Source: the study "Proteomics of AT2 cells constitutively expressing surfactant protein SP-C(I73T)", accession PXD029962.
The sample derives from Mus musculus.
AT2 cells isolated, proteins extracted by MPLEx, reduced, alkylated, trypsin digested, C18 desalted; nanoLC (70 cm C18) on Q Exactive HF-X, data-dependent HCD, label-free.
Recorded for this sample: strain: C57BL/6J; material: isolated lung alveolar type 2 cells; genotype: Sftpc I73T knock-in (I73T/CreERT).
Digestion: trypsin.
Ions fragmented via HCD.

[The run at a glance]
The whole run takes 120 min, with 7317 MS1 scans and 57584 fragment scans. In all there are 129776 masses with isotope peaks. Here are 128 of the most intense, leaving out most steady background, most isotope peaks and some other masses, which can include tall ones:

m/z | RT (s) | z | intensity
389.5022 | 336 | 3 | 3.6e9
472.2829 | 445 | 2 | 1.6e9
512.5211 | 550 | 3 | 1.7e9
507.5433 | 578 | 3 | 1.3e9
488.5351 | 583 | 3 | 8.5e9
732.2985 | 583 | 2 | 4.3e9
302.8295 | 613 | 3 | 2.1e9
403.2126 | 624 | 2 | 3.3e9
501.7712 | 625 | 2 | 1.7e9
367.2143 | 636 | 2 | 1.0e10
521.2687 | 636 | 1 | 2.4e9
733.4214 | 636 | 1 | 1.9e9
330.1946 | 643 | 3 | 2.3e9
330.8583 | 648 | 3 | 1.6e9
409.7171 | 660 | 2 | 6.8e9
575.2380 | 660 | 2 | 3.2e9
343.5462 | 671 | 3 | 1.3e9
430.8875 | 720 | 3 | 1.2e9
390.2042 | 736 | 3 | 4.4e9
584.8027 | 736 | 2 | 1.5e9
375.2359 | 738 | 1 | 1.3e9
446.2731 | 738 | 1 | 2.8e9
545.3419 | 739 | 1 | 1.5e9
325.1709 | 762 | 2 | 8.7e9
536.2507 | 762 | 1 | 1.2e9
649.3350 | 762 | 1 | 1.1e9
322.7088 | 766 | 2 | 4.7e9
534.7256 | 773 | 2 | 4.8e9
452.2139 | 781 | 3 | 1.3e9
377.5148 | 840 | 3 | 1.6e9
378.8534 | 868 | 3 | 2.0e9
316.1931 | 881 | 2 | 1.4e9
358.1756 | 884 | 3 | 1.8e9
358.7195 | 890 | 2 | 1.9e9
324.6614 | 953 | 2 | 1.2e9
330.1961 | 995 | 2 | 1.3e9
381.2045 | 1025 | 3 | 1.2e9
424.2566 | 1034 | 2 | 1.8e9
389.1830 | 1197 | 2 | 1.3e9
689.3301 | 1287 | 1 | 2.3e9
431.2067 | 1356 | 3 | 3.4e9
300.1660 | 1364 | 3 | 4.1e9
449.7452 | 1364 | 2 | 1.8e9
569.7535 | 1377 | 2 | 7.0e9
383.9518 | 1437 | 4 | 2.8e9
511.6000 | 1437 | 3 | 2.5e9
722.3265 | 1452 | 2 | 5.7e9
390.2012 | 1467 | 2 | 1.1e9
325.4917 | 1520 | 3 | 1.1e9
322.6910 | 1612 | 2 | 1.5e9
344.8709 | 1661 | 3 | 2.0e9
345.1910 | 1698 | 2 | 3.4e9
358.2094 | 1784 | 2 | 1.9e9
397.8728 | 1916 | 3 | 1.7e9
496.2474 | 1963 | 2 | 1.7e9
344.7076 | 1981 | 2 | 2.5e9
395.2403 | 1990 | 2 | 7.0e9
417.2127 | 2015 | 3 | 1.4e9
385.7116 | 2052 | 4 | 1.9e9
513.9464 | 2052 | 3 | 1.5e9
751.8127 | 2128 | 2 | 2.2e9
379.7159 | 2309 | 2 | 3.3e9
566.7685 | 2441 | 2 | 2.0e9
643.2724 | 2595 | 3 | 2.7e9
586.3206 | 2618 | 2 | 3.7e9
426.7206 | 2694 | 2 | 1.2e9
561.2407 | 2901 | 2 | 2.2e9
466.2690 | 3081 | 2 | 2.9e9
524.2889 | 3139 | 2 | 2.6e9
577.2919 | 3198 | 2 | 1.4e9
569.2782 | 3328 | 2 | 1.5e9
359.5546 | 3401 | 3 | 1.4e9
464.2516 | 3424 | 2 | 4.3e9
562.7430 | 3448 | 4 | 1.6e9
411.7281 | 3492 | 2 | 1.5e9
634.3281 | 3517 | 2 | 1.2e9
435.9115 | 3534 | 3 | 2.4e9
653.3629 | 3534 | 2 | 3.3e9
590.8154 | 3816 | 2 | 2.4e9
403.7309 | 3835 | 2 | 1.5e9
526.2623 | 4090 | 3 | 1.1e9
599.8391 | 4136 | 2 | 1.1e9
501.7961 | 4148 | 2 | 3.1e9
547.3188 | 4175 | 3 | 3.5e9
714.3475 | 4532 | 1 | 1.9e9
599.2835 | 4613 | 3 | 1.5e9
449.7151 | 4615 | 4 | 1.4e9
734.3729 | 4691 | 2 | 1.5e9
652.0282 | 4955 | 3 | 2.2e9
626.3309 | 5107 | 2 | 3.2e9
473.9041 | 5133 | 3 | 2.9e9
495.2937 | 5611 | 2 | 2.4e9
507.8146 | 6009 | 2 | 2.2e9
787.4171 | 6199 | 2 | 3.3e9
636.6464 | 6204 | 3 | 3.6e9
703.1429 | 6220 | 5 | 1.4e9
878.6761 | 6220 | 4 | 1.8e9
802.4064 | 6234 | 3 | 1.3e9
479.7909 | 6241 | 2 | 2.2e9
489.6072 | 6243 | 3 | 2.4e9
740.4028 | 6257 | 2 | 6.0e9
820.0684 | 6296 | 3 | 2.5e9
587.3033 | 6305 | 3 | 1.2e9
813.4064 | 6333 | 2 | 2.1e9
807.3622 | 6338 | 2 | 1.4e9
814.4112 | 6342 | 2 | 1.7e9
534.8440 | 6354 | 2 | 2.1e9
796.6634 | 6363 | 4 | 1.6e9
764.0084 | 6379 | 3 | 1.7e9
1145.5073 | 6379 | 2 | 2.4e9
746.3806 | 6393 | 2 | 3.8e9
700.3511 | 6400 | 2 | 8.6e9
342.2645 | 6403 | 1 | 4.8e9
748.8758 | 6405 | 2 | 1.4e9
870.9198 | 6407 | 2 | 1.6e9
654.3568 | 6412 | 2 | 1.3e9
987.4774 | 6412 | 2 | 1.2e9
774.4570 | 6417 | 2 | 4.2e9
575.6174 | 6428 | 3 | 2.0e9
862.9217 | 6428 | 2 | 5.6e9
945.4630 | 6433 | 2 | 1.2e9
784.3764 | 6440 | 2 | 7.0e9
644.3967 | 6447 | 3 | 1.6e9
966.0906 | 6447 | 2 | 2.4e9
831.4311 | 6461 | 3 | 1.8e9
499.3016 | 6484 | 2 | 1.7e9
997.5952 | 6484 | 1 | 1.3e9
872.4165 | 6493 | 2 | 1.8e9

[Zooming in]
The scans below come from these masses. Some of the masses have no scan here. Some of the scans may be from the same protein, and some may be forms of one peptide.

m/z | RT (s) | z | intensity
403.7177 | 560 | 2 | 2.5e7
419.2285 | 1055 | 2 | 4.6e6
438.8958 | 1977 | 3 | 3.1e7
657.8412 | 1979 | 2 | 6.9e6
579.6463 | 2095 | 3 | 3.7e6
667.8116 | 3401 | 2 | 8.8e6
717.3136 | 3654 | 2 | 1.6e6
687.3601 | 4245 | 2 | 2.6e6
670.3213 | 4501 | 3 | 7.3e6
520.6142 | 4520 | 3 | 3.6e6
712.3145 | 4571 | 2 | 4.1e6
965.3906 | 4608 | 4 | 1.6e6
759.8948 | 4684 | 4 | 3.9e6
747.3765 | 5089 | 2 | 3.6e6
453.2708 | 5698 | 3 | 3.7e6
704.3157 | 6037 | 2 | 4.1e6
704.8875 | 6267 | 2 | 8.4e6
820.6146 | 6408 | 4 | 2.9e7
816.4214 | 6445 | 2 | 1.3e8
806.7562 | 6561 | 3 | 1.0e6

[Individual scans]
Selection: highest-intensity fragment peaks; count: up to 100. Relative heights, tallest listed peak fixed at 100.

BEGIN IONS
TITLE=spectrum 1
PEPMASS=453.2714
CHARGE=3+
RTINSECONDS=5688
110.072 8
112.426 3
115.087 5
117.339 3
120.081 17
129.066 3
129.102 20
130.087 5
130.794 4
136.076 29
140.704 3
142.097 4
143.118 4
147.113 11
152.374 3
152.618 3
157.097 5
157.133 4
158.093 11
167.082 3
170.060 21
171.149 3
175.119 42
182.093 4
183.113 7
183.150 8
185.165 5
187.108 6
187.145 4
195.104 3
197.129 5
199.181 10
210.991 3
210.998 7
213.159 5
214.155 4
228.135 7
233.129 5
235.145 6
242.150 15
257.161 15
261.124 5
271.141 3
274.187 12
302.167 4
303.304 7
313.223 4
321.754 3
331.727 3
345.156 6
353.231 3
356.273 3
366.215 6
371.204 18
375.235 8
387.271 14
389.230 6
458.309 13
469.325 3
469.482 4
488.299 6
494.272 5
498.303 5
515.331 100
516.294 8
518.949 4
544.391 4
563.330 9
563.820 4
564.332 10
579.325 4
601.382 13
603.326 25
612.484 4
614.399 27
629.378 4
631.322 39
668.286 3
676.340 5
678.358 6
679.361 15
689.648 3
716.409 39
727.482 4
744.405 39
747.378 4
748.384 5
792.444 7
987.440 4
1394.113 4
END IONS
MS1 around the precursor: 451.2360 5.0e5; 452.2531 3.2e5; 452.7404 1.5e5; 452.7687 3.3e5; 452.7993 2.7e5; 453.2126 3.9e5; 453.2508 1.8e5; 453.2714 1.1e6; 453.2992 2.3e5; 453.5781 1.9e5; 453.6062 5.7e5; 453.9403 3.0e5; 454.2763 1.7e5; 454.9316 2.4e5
Peak assignments: y1 +R 175.119, y2 +V 274.187, y3 +I 387.271, y4 +A 458.309, y5 +G 515.331, y6 +V 614.399, y7 +I 727.482, b3 +DVR 371.204, b5 +PY 631.322, b6 +I 744.405, y1-NH3 158.093, y2-NH3 257.161, y5-NH3 498.303, a2 187.108, a5 603.326, a6 716.409, internal GA 129.066, internal VG-CO 129.102, internal VG 157.097, internal IV-CO 185.165, internal IV 213.159, internal VGA 228.135, internal PY-CO 233.129, internal GAI 242.150, internal PY 261.124, internal VRP 353.231, internal VRPY 516.294, immonium Y 136.076
Peptide candidates:
* DVRPYIVGAIVR (confident, 99%)
Protein: Leucine-rich repeat-containing protein 47 (Lrrc47, Q505F5)

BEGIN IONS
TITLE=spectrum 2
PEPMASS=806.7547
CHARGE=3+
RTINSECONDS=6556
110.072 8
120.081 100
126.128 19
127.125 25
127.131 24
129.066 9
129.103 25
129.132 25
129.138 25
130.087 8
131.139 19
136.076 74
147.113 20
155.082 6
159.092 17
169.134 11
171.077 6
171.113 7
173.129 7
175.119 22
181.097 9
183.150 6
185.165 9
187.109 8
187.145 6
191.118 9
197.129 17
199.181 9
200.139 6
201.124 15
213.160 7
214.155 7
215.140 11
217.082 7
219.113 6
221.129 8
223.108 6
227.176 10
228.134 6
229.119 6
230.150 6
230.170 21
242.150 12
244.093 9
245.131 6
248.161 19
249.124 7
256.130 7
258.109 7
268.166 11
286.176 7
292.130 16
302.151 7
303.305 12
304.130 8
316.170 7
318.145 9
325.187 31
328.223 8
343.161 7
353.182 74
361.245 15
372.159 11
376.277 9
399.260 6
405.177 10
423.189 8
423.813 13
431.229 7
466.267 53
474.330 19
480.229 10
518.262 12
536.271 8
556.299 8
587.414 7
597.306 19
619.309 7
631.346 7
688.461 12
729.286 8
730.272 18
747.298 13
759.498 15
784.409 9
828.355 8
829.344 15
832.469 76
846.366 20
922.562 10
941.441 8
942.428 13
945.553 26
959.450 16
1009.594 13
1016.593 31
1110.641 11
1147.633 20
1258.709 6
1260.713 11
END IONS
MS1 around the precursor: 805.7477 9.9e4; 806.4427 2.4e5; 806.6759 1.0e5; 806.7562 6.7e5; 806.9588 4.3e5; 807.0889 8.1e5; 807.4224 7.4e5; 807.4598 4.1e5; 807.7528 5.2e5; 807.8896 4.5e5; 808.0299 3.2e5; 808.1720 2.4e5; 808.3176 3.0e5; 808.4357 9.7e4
Peak assignments: y1 +K 147.113, y2 +T 248.161, y3 +L 361.245, y4 +I 474.330, y5 +I 587.414, y6 +T 688.461, y7 +A 759.498, y8 +Y 922.562, y9 +S 1009.594, y10 +T 1110.641, b2 +QL 242.150, b6 747.298, b7 +V 846.366, b8 +L 959.450, y1-H2O 129.103, y1-NH3 130.087, y2-H2O 230.150, b3-CH4SO 325.187, b3-NH3 372.159, b6-H2O 729.286, b6-NH3 730.272, b7-H2O 828.355, b7-NH3 829.344, b8-H2O 941.441, b8-NH3 942.428, a2 214.155, internal ATI-H2O 268.166, internal ATI 286.176, internal LMA 316.170, internal TII 328.223, internal NEV 343.161, internal ATII 399.260, internal TSYA 423.189, immonium F 120.081, immonium Y 136.076
Peptide candidates:
* QLM(ox)DNEVLMAFTSYATIILTK (confident, 99%)
Protein: Microsomal glutathione S-transferase 1 (Mgst1, Q91VS7)

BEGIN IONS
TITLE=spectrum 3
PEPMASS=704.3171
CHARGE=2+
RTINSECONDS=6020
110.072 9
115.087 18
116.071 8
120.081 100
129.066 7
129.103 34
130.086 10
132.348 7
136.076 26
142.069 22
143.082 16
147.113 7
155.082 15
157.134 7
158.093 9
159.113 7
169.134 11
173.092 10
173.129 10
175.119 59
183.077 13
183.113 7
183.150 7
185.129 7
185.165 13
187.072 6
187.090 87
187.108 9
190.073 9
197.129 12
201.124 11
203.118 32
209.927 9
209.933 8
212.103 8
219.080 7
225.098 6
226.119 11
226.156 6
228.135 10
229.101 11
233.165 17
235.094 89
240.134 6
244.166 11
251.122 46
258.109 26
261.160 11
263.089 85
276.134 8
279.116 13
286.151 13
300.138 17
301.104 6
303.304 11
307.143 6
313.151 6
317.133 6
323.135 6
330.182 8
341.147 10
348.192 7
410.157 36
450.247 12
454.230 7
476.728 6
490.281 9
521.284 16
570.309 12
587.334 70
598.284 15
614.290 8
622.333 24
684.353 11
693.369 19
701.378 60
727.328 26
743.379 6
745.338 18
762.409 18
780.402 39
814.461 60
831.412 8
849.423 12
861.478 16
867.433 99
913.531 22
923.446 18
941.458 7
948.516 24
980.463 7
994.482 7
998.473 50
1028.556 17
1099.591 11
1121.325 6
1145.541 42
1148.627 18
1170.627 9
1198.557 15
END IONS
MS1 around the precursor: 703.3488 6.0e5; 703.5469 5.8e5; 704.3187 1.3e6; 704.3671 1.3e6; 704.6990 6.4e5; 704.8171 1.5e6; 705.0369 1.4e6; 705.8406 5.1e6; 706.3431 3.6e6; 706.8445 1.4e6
Peak assignments: y1 +R 175.119, y3 +FQ 450.247, y4 +A 521.284, y5 +T 622.333, y6 +A 693.369, y7 +S 780.402, y8 +S 867.433, y9 +M 998.473, y10 +F 1145.541, b2 +MM 263.089, b3 +F 410.157, y1-NH3 158.093, y2-NH3 286.151, y8-H2O 849.423, y9-H2O 980.463, a2 235.094, immonium F 120.081
Peptide candidates:
* MMFMSSATAFQR (confident, 99%)
Protein: Microsomal glutathione S-transferase 1 (Mgst1, Q91VS7)
Another precursor seems to contribute: EAGTKEEPVAADVINPMALR, charge 3, m/z 704.37; its peaks: b3 258.109, y4 490.281, y5 587.334, y6 701.378, b7 745.338, y7 814.461, y8 913.531, b9 941.458, y9 1028.556, y10 1099.591, y11 1170.627, b12 1198.557

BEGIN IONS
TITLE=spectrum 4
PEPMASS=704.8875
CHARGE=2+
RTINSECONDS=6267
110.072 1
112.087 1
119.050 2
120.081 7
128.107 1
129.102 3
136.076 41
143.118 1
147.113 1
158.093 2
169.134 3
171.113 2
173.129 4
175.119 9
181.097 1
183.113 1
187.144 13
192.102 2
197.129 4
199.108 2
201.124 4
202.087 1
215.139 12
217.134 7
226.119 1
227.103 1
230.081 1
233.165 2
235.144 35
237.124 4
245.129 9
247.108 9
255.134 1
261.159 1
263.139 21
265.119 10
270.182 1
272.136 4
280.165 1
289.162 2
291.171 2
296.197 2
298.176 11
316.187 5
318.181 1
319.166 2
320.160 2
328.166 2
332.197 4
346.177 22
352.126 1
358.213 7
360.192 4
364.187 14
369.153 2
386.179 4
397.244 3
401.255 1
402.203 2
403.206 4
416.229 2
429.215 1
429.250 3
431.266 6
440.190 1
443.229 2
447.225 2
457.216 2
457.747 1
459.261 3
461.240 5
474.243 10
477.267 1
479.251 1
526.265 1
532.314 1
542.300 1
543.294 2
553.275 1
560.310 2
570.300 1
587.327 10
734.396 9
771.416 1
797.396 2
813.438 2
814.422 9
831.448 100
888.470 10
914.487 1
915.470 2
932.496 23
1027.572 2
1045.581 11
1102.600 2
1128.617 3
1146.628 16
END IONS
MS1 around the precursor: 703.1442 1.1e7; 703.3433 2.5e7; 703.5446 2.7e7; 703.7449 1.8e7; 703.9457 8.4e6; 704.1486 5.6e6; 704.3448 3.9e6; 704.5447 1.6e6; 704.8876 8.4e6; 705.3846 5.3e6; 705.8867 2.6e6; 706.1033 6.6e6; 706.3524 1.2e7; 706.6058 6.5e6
Peak assignments: y1 +R 175.119, y2 +N 289.162, y3 +N 403.206, y4 +A 474.243, y5 +L 587.327, y6 +F 734.396, y7 +P 831.448, y7^2 416.229, y8 +T 932.496, y9 +L 1045.581, y10 +T 1146.628, b2 +VY 263.139, b3 +T 364.187, b4 +L 477.267, y1-NH3 158.093, y2-NH3 272.136, y3-NH3 386.179, y4-NH3 457.216, y5-NH3 570.300, y7-NH3 814.422, y8-H2O 914.487, y8-NH3 915.470, y8-H2O^2 457.747, y9-H2O 1027.572, y10-H2O 1128.617, b2-H2O 245.129, b3-H2O 346.177, b4-H2O 459.261, b5-H2O 560.310, b10-H2O 1102.600, a2 235.144, internal TP-CO 171.113, internal TP-H2O 181.097, internal TL-CO 187.144, internal TL-H2O 197.129, internal TP 199.108, internal TL 215.139, internal FL-CO 233.165, internal YT-CO 237.124, internal YT-H2O 247.108, internal FL 261.159, internal YT 265.119, internal TLT-H2O 298.176, internal TLT 316.187, internal FLA 332.197, internal PFL 358.213, internal PFLA 429.250, internal YTLT 479.251, internal PFLAN 543.294, immonium R-NH3 112.087, immonium F 120.081, immonium Y 136.076
Peptide candidates:
* VYTLTPFLANNR (confident, 99%)
Protein: Beta-arrestin-1 (Arrb1, Q8BWG8)

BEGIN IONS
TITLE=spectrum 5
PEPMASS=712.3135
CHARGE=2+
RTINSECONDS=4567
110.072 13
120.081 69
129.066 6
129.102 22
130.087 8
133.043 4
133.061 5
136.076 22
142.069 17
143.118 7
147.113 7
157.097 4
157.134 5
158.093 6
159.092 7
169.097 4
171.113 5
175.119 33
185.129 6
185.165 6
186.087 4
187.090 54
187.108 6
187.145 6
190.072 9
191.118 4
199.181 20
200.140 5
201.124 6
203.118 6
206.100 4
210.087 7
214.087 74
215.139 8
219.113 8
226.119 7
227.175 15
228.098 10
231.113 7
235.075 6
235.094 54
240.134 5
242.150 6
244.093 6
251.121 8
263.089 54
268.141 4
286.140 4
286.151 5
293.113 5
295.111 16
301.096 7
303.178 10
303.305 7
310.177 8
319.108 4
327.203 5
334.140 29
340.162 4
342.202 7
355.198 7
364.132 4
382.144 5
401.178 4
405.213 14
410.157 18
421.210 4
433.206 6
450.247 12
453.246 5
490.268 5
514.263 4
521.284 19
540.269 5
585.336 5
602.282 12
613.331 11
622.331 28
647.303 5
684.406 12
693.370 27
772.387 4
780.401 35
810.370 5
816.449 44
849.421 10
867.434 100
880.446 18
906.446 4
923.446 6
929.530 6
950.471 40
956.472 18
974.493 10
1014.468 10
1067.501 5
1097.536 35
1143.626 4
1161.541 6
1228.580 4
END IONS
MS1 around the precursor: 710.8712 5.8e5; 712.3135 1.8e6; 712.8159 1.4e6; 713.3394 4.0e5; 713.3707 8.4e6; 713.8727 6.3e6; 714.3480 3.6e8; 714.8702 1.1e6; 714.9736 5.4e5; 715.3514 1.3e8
Compared with scan 3, this peptide measures about 15.99 Da heavier. Recurring here: scan 3's b3, y1, y3, y4, y5, y6, y7 and y8. Moved by the same mass: scan 3's y9 to 1014.468, y10 to 1161.541.
Peak assignments: y1 +R 175.119, y2 +Q 303.178, y3 +F 450.247, y4 +A 521.284, y5 +T 622.331, y6 +A 693.370, y7 +S 780.401, y8 +S 867.434, y9 +M(ox) 1014.468, y10 +F 1161.541, b2 +MM 263.089, b3 +F 410.157, y1-NH3 158.093, y2-NH3 286.151, y8-H2O 849.421, y9-CH4SO 950.471, y10-CH4SO 1097.536, y11-CH4SO 1228.580, a2 235.094, internal FM(ox)S-H2O 364.132, internal FM(ox)S 382.144, immonium F 120.081
Peptide candidates:
* MMFM(ox)SSATAFQR (confident, 99%)
Protein: Microsomal glutathione S-transferase 1 (Mgst1, Q91VS7)

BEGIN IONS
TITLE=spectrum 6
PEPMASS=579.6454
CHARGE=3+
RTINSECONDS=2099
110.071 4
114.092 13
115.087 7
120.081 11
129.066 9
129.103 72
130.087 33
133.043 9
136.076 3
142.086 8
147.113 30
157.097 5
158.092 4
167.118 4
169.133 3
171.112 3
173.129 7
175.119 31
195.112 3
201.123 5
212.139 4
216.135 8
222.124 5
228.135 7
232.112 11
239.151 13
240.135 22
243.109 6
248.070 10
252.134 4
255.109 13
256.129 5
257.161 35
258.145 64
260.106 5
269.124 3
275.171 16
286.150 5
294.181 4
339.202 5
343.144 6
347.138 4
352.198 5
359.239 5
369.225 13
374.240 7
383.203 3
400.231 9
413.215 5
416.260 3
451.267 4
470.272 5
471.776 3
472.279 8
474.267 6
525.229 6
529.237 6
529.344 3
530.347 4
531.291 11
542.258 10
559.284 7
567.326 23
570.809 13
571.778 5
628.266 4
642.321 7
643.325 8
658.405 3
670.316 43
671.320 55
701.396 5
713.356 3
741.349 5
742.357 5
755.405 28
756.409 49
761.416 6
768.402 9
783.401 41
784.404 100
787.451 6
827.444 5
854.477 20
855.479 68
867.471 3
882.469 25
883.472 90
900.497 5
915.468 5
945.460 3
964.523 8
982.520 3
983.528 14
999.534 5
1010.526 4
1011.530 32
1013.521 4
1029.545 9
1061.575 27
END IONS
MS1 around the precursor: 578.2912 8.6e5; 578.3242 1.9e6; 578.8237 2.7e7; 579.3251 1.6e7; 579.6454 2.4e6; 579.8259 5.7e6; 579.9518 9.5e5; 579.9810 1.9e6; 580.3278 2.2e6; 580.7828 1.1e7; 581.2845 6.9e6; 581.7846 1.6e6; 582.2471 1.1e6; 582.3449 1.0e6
Peak assignments: -
Peptide candidates: unidentified

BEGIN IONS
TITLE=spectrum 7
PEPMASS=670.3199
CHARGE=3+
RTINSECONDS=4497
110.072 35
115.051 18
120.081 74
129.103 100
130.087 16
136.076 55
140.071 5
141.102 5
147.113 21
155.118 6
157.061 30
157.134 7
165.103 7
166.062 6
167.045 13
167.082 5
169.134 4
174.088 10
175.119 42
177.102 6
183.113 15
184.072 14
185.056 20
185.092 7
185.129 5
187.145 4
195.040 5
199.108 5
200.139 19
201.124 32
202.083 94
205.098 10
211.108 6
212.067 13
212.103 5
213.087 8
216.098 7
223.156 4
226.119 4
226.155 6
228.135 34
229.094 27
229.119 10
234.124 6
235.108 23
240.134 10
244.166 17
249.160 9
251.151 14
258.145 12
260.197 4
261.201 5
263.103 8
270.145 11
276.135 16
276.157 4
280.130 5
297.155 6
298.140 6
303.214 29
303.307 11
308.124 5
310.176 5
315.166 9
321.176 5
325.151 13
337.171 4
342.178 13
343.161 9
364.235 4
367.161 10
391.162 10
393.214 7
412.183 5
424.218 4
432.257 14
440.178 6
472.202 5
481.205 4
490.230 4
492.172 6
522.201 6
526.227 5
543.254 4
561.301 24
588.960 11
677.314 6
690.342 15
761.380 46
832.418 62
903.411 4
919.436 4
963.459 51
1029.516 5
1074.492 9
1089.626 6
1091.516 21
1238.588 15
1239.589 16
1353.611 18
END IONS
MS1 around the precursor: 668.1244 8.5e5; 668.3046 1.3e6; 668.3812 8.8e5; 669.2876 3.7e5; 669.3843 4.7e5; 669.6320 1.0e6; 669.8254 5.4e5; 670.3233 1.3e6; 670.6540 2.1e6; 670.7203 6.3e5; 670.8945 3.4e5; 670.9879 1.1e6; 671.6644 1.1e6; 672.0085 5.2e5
Peak assignments: y1 +R 175.119, y2 +K 303.214, y3 +E 432.257, y4 +E 561.301, y5 +E 690.342, y6 +A 761.380, y7 +A 832.418, y8 +M 963.459, y9 +Q 1091.516, y10 +F 1238.588, y11 +D 1353.611, y11^2 677.314, b2 +SN 202.083, b3 +L 315.166, b5 +NN 543.254, y9-NH3 1074.492, b2-H2O 184.072, b2-NH3 185.056, b3-H2O 297.155, b3-NH3 298.140, b4-NH3 412.183, b5-NH3 526.227, a2 174.088, internal NL-CO 200.139, internal ID-CO 201.124, internal NL 228.135, internal NN 229.094, internal ID 229.119, internal DF-CO 235.108, internal EK-H2O 240.134, internal EK 258.145, internal DF 263.103, internal FQ 276.135, internal NLN 342.178, internal NID 343.161, internal DFQ 391.162, internal NIDF 490.230, internal DFQM 522.201, immonium F 120.081, y10 M+1 1239.589
Peptide candidates:
* SNLNNIDFQMAAEEEKR (confident, 99%)
Protein: Adenylosuccinate lyase (Adsl, P54822)

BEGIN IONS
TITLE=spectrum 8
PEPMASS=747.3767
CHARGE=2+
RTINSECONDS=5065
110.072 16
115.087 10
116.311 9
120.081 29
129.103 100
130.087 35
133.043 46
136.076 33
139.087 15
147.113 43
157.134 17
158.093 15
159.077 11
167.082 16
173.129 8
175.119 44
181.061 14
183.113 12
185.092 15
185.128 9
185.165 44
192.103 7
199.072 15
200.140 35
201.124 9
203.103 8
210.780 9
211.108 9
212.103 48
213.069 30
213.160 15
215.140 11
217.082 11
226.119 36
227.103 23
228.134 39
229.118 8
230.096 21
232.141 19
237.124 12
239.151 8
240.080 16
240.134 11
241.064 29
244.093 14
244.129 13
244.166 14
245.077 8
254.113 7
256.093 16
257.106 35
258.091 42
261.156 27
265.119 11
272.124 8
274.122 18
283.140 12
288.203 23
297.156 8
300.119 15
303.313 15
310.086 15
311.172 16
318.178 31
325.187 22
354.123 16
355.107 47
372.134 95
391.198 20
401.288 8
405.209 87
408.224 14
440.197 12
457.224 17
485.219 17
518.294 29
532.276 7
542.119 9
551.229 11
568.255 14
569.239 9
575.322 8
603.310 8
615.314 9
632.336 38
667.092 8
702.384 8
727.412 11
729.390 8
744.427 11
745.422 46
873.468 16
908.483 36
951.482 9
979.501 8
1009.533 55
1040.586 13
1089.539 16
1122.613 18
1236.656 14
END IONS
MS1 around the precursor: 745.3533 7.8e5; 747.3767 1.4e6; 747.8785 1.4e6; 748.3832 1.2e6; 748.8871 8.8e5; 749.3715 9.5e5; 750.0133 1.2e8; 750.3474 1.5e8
Peak assignments: y1 +K 147.113, y2 +N 261.156, y3 +G 318.178, y4 +S 405.209, y5 +L 518.294, y6 +N 632.336, y7 +L 745.422, y8 +Y 908.483, y9 +T 1009.533, y10 +L 1122.613, y11 +N 1236.656, b2 +C(cam)P 258.091, b3 +N 372.134, b4 +L 485.219, b9 1089.539, y1-H2O 129.103, y1-NH3 130.087, y2-NH3 244.129, y6-NH3 615.314, y7-H2O 727.412, b2-H2O 240.080, b3-H2O 354.123, b3-NH3 355.107, b5-H2O 568.255, b5-NH3 569.239, a1 133.043, a2 230.096, a4 457.224, internal LS-CO 173.129, internal LS-H2O 183.113, internal NL-CO 200.140, internal LS 201.124, internal PN 212.103, internal LT 215.140, internal NL 228.134, internal TY-CO 237.124, internal TY 265.119, internal PNL 325.187, internal YLN 391.198, internal PNLTYL 702.384, immonium Y 136.076
Peptide candidates:
* C(cam)PNLTYLNLSGNK (confident, 99%)
Protein: Acidic leucine-rich nuclear phosphoprotein 32 family member E (Anp32e, P97822)

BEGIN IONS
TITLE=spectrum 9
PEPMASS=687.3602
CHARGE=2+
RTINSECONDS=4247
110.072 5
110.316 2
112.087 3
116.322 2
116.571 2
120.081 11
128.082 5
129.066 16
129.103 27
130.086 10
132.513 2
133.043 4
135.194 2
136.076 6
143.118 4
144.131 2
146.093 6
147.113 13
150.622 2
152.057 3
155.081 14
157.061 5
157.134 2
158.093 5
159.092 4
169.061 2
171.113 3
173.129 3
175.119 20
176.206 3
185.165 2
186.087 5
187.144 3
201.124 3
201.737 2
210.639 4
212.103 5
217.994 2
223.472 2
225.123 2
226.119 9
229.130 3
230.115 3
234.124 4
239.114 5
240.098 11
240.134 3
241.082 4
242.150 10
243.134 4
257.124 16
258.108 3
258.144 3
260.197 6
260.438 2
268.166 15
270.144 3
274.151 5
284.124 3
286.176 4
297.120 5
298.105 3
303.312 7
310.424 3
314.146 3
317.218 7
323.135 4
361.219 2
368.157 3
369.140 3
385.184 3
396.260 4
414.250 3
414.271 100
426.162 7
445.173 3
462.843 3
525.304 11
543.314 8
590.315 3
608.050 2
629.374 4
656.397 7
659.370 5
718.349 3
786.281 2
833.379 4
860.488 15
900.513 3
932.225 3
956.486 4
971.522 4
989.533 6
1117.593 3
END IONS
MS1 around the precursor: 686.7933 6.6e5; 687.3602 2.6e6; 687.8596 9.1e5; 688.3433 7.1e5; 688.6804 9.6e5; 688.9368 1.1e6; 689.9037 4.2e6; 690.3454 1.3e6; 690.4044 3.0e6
Peak assignments: y1 +K 147.113, y2 +L 260.197, y3 +G 317.218, y4 +P 414.271, y5 +E 543.314, y6 +L 656.397, y8 +GF 860.488, y9 +E 989.533, y10 +Q 1117.593, b2 +AG 129.066, b3 +Q 257.124, b4 +Q 385.184, y1-H2O 129.103, y1-NH3 130.086, y4-H2O 396.260, y5-H2O 525.304, y9-H2O 971.522, b3-H2O 239.114, b3-NH3 240.098, b4-NH3 368.157, a3 229.130, internal GL-CO 143.118, internal PG 155.081, internal GQ-CO 158.093, internal GL 171.113, internal GQ 186.087, internal LE-H2O 225.123, internal QE-CO 230.115, internal LE 243.134, internal QE 258.108, internal PGL 268.166, internal EPG 284.124, internal GQQ 314.146, immonium F 120.081
Peptide candidates:
* AGQQEGFLEPGLK (confident, 99%)
Protein: Transport and Golgi organization protein 1 homolog (Mia3, Q8BI84)

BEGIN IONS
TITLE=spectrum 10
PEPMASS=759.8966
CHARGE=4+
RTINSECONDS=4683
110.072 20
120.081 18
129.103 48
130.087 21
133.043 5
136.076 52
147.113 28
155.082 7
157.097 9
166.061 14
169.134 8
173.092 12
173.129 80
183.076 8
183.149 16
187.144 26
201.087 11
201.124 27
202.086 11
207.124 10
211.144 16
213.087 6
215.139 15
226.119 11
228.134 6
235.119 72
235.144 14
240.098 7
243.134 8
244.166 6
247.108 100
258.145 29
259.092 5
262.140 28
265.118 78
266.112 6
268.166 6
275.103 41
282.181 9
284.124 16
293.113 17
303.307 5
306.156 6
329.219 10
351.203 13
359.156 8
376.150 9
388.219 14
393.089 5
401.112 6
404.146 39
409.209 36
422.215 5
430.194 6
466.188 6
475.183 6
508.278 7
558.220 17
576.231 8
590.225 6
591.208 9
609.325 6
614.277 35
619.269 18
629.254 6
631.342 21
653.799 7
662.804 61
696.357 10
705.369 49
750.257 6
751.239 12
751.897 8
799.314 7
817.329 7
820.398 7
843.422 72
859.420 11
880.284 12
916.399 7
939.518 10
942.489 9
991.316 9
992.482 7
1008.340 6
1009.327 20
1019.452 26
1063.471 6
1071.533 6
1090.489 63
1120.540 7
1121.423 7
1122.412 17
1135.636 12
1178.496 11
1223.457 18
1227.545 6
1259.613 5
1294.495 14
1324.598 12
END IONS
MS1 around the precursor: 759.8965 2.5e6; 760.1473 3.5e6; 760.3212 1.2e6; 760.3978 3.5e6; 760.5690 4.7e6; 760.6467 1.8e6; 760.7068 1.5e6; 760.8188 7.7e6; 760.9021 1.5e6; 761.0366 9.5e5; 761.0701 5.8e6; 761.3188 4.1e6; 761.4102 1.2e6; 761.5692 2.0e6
Peak assignments: y1 +K 147.113, y2 +P 244.166, y4 +SG 388.219, y7 +GSV 631.342, y9 +PD 843.422, y9^2 422.215, y10 +V 942.489, y11 +E 1071.533, y13 +ST 1259.613, b2 +SL 201.124, b3 +G 258.145, y1-H2O 129.103, y1-NH3 130.087, y5-H2O^2 235.144, y20-NH3^2 992.482, a2 173.129
Peptide candidates:
* SLGVAPLLGNNKPDASKDSTEVPDGSVSGPK (probable, 90%)
Protein: Transport and Golgi organization protein 1 homolog (Mia3, Q8BI84)

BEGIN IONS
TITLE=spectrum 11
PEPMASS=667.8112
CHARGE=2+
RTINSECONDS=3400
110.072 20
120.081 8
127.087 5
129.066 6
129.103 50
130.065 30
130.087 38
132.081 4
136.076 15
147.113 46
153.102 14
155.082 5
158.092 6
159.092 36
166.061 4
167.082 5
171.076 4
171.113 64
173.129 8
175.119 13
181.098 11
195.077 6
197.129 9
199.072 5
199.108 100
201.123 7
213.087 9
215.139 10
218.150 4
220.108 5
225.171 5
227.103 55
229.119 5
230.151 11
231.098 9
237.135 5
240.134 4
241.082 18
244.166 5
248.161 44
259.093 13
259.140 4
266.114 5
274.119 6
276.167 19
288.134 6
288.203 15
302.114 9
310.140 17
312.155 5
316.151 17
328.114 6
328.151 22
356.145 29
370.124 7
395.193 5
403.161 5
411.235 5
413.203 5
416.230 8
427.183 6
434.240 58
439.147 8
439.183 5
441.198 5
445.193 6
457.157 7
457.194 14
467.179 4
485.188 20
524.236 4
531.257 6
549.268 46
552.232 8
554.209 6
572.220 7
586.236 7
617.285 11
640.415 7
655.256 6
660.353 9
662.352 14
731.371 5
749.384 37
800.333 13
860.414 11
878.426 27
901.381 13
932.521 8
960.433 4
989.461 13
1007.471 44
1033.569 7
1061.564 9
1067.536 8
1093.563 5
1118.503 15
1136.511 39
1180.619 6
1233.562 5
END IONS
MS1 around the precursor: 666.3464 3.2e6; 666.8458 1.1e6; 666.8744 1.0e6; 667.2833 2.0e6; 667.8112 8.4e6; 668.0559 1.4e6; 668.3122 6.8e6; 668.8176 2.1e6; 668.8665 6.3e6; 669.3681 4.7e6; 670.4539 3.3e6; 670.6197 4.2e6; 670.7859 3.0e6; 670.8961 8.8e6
Peak assignments: y1 +K 147.113, y2 +T 248.161, y3 +W 434.240, y4 +D 549.268, y5 +I 662.352, y6 +S 749.384, y7 +E 878.426, y8 +E 1007.471, y9 +E 1136.511, y10 +P 1233.562, y10^2 617.285, b2 +TP 199.108, b3 +E 328.151, b4 +E 457.194, b5 +E 586.236, b8 +SID 901.381, y1-H2O 129.103, y1-NH3 130.087, y2-H2O 230.151, y3-H2O 416.230, y4-H2O 531.257, y6-H2O 731.371, y7-H2O 860.414, y8-H2O 989.461, y9-H2O 1118.503, b2-H2O 181.098, b3-H2O 310.140, b4-H2O 439.183, b6-H2O 655.256, a2 171.113, internal SI-CO 173.129, internal SI 201.123, internal PE 227.103, internal ID 229.119, internal EE-CO 231.098, internal EE-H2O 241.082, internal EE 259.093, internal DW-CO 274.119, internal WT 288.134, internal DW 302.114, internal SID 316.151, internal PEE 356.145, internal DWT 403.161, internal ESID 445.193, internal PEEE 485.188, internal PEEES 572.220, immonium W 159.092
Peptide candidates:
* TPEEESIDWTK (confident, 99%)
Protein: Vesicular integral-membrane protein VIP36 (Lman2, Q9DBH5)

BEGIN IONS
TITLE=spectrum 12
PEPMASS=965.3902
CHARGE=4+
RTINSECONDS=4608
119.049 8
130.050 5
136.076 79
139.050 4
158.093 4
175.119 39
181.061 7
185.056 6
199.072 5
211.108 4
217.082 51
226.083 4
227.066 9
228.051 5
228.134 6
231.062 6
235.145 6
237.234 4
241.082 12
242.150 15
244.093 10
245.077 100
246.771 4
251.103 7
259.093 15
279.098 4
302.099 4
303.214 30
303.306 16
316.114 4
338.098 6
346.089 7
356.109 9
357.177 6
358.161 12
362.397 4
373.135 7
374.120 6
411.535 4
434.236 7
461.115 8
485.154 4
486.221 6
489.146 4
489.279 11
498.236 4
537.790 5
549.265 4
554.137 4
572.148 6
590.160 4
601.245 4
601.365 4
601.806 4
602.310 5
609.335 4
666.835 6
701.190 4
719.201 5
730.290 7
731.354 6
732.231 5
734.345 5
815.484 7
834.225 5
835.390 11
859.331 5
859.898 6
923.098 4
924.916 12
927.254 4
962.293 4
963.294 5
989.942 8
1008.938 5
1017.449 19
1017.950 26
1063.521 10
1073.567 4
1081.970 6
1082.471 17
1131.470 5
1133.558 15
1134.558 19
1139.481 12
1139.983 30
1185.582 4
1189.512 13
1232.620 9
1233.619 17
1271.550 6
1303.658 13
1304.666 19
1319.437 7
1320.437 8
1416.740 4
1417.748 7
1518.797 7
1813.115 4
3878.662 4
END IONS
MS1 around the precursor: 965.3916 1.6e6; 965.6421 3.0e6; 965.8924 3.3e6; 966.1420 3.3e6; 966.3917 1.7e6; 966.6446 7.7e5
Peak assignments: y1 +R 175.119, y2 +K 303.214, y4 +GE 489.279, y7 +GLR 815.484, y9 +EE 1073.567, y10^2 +E 601.806, y14^2 859.898, y17^2 +GEE 1017.449, y18^2 +E 1081.970, y19^2 +D 1139.481, b2 +DE 245.077, b3 +I 358.161, b4 +Q 486.221, b5 +D 601.245, b6 +E 730.290, b7 +E 859.331, b11 1319.437, y1-NH3 158.093, y10-NH3 1185.582, y17-NH3^2 1008.938, b2-H2O 227.066, a2 217.082, internal DD 231.062, internal EE-H2O 241.082, internal IQ 242.150, internal QD 244.093, internal DY-CO 251.103, internal EE 259.093, internal DY 279.098, internal DEG 302.099, internal EGE 316.114, internal DDD 346.089, internal DEE-H2O 356.109, internal IQD 357.177, internal QDE 373.135, internal DEE 374.120, internal DDDD 461.115, internal DEED 489.146, immonium Y 136.076, y10^2 M+1 602.310, y17^2 M+1 1017.950, y19^2 M+1 1139.983, b11 M+1 1320.437
Peptide candidates:
* DEIQDEEDDDDYVDEGEEEEEEEEEGLRGEKR (confident, 99%)
Protein: Acidic leucine-rich nuclear phosphoprotein 32 family member E (Anp32e, P97822)

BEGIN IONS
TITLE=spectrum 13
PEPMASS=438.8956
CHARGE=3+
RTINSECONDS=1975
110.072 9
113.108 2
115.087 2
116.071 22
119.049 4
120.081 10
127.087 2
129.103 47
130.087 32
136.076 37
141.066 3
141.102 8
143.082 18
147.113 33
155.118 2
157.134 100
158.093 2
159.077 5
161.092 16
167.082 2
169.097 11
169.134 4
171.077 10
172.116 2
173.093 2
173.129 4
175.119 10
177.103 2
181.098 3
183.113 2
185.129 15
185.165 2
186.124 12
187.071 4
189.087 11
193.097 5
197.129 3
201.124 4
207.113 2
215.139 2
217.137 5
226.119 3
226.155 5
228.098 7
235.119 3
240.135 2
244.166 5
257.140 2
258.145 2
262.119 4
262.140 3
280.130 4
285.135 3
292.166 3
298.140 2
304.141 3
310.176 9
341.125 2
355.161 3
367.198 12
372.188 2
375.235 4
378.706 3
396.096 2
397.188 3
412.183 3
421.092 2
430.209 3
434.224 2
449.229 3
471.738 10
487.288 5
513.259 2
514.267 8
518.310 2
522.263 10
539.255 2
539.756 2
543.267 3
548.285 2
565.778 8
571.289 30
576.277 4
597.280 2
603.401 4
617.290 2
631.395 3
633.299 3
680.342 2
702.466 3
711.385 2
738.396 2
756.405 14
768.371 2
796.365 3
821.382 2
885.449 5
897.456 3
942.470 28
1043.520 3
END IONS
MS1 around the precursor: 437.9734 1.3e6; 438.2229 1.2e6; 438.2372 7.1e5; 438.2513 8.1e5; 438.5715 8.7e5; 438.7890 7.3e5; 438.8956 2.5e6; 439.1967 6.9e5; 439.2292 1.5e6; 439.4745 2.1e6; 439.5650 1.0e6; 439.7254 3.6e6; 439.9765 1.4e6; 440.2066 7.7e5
Peak assignments: y1 +K 147.113, y2 +Y 310.176, y3 +G 367.198, y4 +F 514.267, y5 +G 571.289, y6 +K(cam) 756.405, y6^2 378.706, y7 +E 885.449, y8 +G 942.470, y8^2 471.738, y9 +T 1043.520, y9^2 522.263, y10^2 +S 565.778, b2 +AL 185.129, y1-H2O 129.103, y1-NH3 130.087, y2-H2O 292.166, y7-H2O^2 434.224, y9-H2O^2 513.259, b11-NH3^2 576.277, a2 157.134, a3 244.166, internal TG-H2O 141.066, internal TG 159.077, internal ST-CO 161.092, internal ST-H2O 171.077, internal LS-CO 173.129, internal LS-H2O 183.113, internal GE 187.071, internal ST 189.087, internal LS 201.124, internal GFG 262.119, internal GEK(cam) 372.188, immonium F 120.081, immonium Y 136.076
Peptide candidates:
* ALSTGEK(cam)GFGYK (probable, 90%)
Protein: Peptidyl-prolyl cis-trans isomerase A (Ppia, P17742)

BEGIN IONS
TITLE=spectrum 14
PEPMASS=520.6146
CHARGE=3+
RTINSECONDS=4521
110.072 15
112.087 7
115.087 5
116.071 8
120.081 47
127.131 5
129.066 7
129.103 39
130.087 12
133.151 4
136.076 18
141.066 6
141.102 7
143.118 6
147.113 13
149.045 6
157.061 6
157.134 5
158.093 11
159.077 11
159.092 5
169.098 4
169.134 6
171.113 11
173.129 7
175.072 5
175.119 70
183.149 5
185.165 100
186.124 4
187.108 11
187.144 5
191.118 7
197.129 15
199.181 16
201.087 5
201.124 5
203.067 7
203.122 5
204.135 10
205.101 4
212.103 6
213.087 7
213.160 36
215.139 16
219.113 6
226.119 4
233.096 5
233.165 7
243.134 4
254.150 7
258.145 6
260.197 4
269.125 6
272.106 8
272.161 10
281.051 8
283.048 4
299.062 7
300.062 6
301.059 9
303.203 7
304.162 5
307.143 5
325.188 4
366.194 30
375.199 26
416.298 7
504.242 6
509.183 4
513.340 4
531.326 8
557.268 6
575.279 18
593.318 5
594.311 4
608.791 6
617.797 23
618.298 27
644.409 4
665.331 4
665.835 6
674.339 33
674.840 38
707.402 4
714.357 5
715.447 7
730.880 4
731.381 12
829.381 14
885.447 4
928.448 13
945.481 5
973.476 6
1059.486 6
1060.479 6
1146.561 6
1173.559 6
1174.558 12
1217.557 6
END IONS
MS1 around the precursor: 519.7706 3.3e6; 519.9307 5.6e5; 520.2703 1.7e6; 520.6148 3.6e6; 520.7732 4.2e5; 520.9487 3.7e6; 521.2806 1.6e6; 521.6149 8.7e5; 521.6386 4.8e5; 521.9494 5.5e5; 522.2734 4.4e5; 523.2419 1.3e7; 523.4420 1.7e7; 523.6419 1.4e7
Peak assignments: y1 +R 175.119, y2 +E 304.162, y3 +A 375.199, y4 +E 504.242, y5 +A 575.279, y6 +R 731.381, y6^2 366.194, y8 +VD 945.481, y11^2 +GTM 617.797, y12^2 +I 674.339, y13^2 +L 730.880, b2 +VL 213.160, b11^2 593.318, y1-NH3 158.093, y5-H2O 557.268, y6-NH3 714.357, y7-NH3 829.381, y8-NH3 928.448, y9-NH3 1059.486, y11-NH3 1217.557, y11-H2O^2 608.791, y12-H2O^2 665.331, a2 185.165, internal GT-H2O 141.066, internal IG-CO 143.118, internal GT 159.077, internal IG 171.113, internal AE 201.087, internal TM-CO 205.101, internal TM 233.096, internal IGT-H2O 254.150, internal IGT 272.161, immonium R-NH3 112.087, y11^2 M+1 618.298, y12-H2O^2 M+1 665.835, y12^2 M+1 674.840
Peptide candidates:
* VLIGTMVDRAEAER (confident, 99%)
Protein: Argininosuccinate lyase (Asl, Q91YI0)

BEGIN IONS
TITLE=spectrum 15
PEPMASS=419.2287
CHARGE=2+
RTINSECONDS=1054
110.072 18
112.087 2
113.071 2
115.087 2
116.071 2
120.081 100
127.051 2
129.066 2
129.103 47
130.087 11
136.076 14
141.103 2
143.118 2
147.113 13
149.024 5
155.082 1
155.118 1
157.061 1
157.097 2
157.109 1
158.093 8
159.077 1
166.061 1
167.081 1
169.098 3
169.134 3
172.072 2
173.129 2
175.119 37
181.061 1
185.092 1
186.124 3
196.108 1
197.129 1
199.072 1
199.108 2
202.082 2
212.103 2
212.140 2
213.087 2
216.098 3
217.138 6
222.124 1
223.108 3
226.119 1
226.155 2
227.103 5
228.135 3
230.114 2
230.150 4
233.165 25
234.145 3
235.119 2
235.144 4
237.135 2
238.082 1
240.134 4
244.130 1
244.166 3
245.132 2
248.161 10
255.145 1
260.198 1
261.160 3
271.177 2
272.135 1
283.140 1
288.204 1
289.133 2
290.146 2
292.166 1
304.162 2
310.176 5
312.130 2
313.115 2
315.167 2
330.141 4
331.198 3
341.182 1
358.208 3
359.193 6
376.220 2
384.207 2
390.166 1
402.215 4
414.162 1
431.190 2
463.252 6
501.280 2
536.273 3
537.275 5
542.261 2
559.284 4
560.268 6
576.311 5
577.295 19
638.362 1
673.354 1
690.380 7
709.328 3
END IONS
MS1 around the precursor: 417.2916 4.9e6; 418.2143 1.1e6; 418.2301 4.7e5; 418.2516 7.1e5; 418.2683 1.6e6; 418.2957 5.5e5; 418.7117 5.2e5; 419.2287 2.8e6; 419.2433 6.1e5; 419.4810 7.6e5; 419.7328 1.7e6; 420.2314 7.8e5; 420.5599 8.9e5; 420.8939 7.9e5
Peak assignments: y1 +K 147.113, y2 +T 248.161, y3 +Q 376.220, y4 +S 463.252, y5 +N 577.295, y6 +L 690.380, b2 +FL 261.160, y1-H2O 129.103, y1-NH3 130.087, y2-H2O 230.150, y3-H2O 358.208, y3-NH3 359.193, y5-H2O 559.284, y5-NH3 560.268, y6-NH3 673.354, a2 233.165, internal NS 202.082, internal QT-H2O 212.103, internal SQ 216.098, internal LN 228.135, internal QT 230.114, internal NSQ-H2O 312.130, internal LNS 315.167, internal NSQ 330.141, internal NSQT 431.190, immonium F 120.081
Peptide candidates:
* FLNSQTK (confident, 99%)
Protein: Leucine-rich repeat-containing protein 47 (Lrrc47, Q505F5)

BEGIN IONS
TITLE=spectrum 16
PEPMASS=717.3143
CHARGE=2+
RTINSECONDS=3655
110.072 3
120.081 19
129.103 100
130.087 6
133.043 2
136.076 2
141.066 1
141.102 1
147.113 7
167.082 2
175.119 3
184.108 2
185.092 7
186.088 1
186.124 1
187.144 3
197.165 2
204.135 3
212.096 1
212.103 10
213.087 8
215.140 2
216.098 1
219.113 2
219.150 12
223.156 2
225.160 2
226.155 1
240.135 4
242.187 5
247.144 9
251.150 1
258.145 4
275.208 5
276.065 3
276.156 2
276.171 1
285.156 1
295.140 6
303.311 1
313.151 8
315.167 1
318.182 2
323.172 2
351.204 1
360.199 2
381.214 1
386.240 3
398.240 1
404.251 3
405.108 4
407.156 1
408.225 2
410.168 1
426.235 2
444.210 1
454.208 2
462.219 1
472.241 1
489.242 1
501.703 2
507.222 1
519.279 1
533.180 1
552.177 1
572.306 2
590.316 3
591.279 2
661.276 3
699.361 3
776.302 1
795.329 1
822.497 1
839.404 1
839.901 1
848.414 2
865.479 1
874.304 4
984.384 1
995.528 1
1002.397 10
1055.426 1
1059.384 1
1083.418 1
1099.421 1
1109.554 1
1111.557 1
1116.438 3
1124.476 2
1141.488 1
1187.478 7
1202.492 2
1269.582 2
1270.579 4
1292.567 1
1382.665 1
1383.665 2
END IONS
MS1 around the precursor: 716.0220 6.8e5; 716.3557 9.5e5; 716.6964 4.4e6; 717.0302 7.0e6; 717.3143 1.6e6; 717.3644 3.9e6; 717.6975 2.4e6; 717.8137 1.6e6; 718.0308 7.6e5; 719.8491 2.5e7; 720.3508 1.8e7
Peak assignments: y1 +K 147.113, y2 +G 204.135, y3 +F 351.204, y4 +G 408.225, y7 +D(na)C(cam)A 776.302, y9 +PE 1002.397, y9^2 501.703, y10 +N 1116.438, y11 +A 1187.478, b2 +VF 247.144, b3 +A 318.182, b7 795.329, b10 +C(cam)AG 1083.418, y1-H2O 129.103, y1-NH3 130.087, y2-H2O 186.124, y9-H2O 984.384, y10-NH3 1099.421, a2 219.150, a10 1055.426, immonium F 120.081, immonium C(cam) 133.043
Peptide candidates:
* VFANPEDC(cam)AGFGK and a sodium ion in place of a proton (+21.982 Da), position not fixed by the fragments (probable, 90%)
Protein: Microsomal glutathione S-transferase 1 (Mgst1, Q91VS7)

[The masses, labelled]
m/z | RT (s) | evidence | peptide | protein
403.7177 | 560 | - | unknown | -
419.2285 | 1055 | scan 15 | FLNSQTK | Lrrc47
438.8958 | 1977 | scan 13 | ALSTGEK(cam)GFGYK | Ppia
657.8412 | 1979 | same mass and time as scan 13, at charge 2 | ALSTGEK(cam)GFGYK | Ppia
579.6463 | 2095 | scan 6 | unknown | -
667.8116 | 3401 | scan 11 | TPEEESIDWTK | Lman2
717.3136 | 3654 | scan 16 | VFANPEDC(cam)AGFGK with a sodium ion in place of a proton (+21.982 Da); the site is not settled | Mgst1
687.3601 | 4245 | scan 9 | AGQQEGFLEPGLK | Mia3
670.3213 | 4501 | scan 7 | SNLNNIDFQMAAEEEKR | Adsl
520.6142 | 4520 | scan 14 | VLIGTMVDRAEAER | Asl
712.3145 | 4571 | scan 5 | MMFM(ox)SSATAFQR | Mgst1
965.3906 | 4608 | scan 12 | DEIQDEEDDDDYVDEGEEEEEEEEEGLRGEKR | Anp32e
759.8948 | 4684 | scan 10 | SLGVAPLLGNNKPDASKDSTEVPDGSVSGPK | Mia3
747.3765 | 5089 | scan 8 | C(cam)PNLTYLNLSGNK | Anp32e
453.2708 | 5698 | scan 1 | DVRPYIVGAIVR | Lrrc47
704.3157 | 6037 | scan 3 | MMFMSSATAFQR | Mgst1
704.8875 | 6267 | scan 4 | VYTLTPFLANNR | Arrb1
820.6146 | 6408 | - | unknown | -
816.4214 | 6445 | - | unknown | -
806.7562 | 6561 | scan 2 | QLM(ox)DNEVLMAFTSYATIILTK | Mgst1

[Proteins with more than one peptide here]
- Scans 1 and 15: 2 peptides of Leucine-rich repeat-containing protein 47 (Lrrc47, Q505F5). These scans cover residues 330-341 and 354-360 of its 581 residues.
- Scans 2, 3, 5 and 16: 3 peptides of Microsomal glutathione S-transferase 1 (Mgst1, Q91VS7). These scans cover residues 6-38 and 43-55 of its 155 residues.
- Scans 8 and 12: 2 peptides of Acidic leucine-rich nuclear phosphoprotein 32 family member E (Anp32e, P97822). These scans cover residues 87-99 and 216-247 of its 260 residues.
- Scans 9 and 10: 2 peptides of Transport and Golgi organization protein 1 homolog (Mia3, Q8BI84). These scans cover residues 559-602 of its 1930 residues.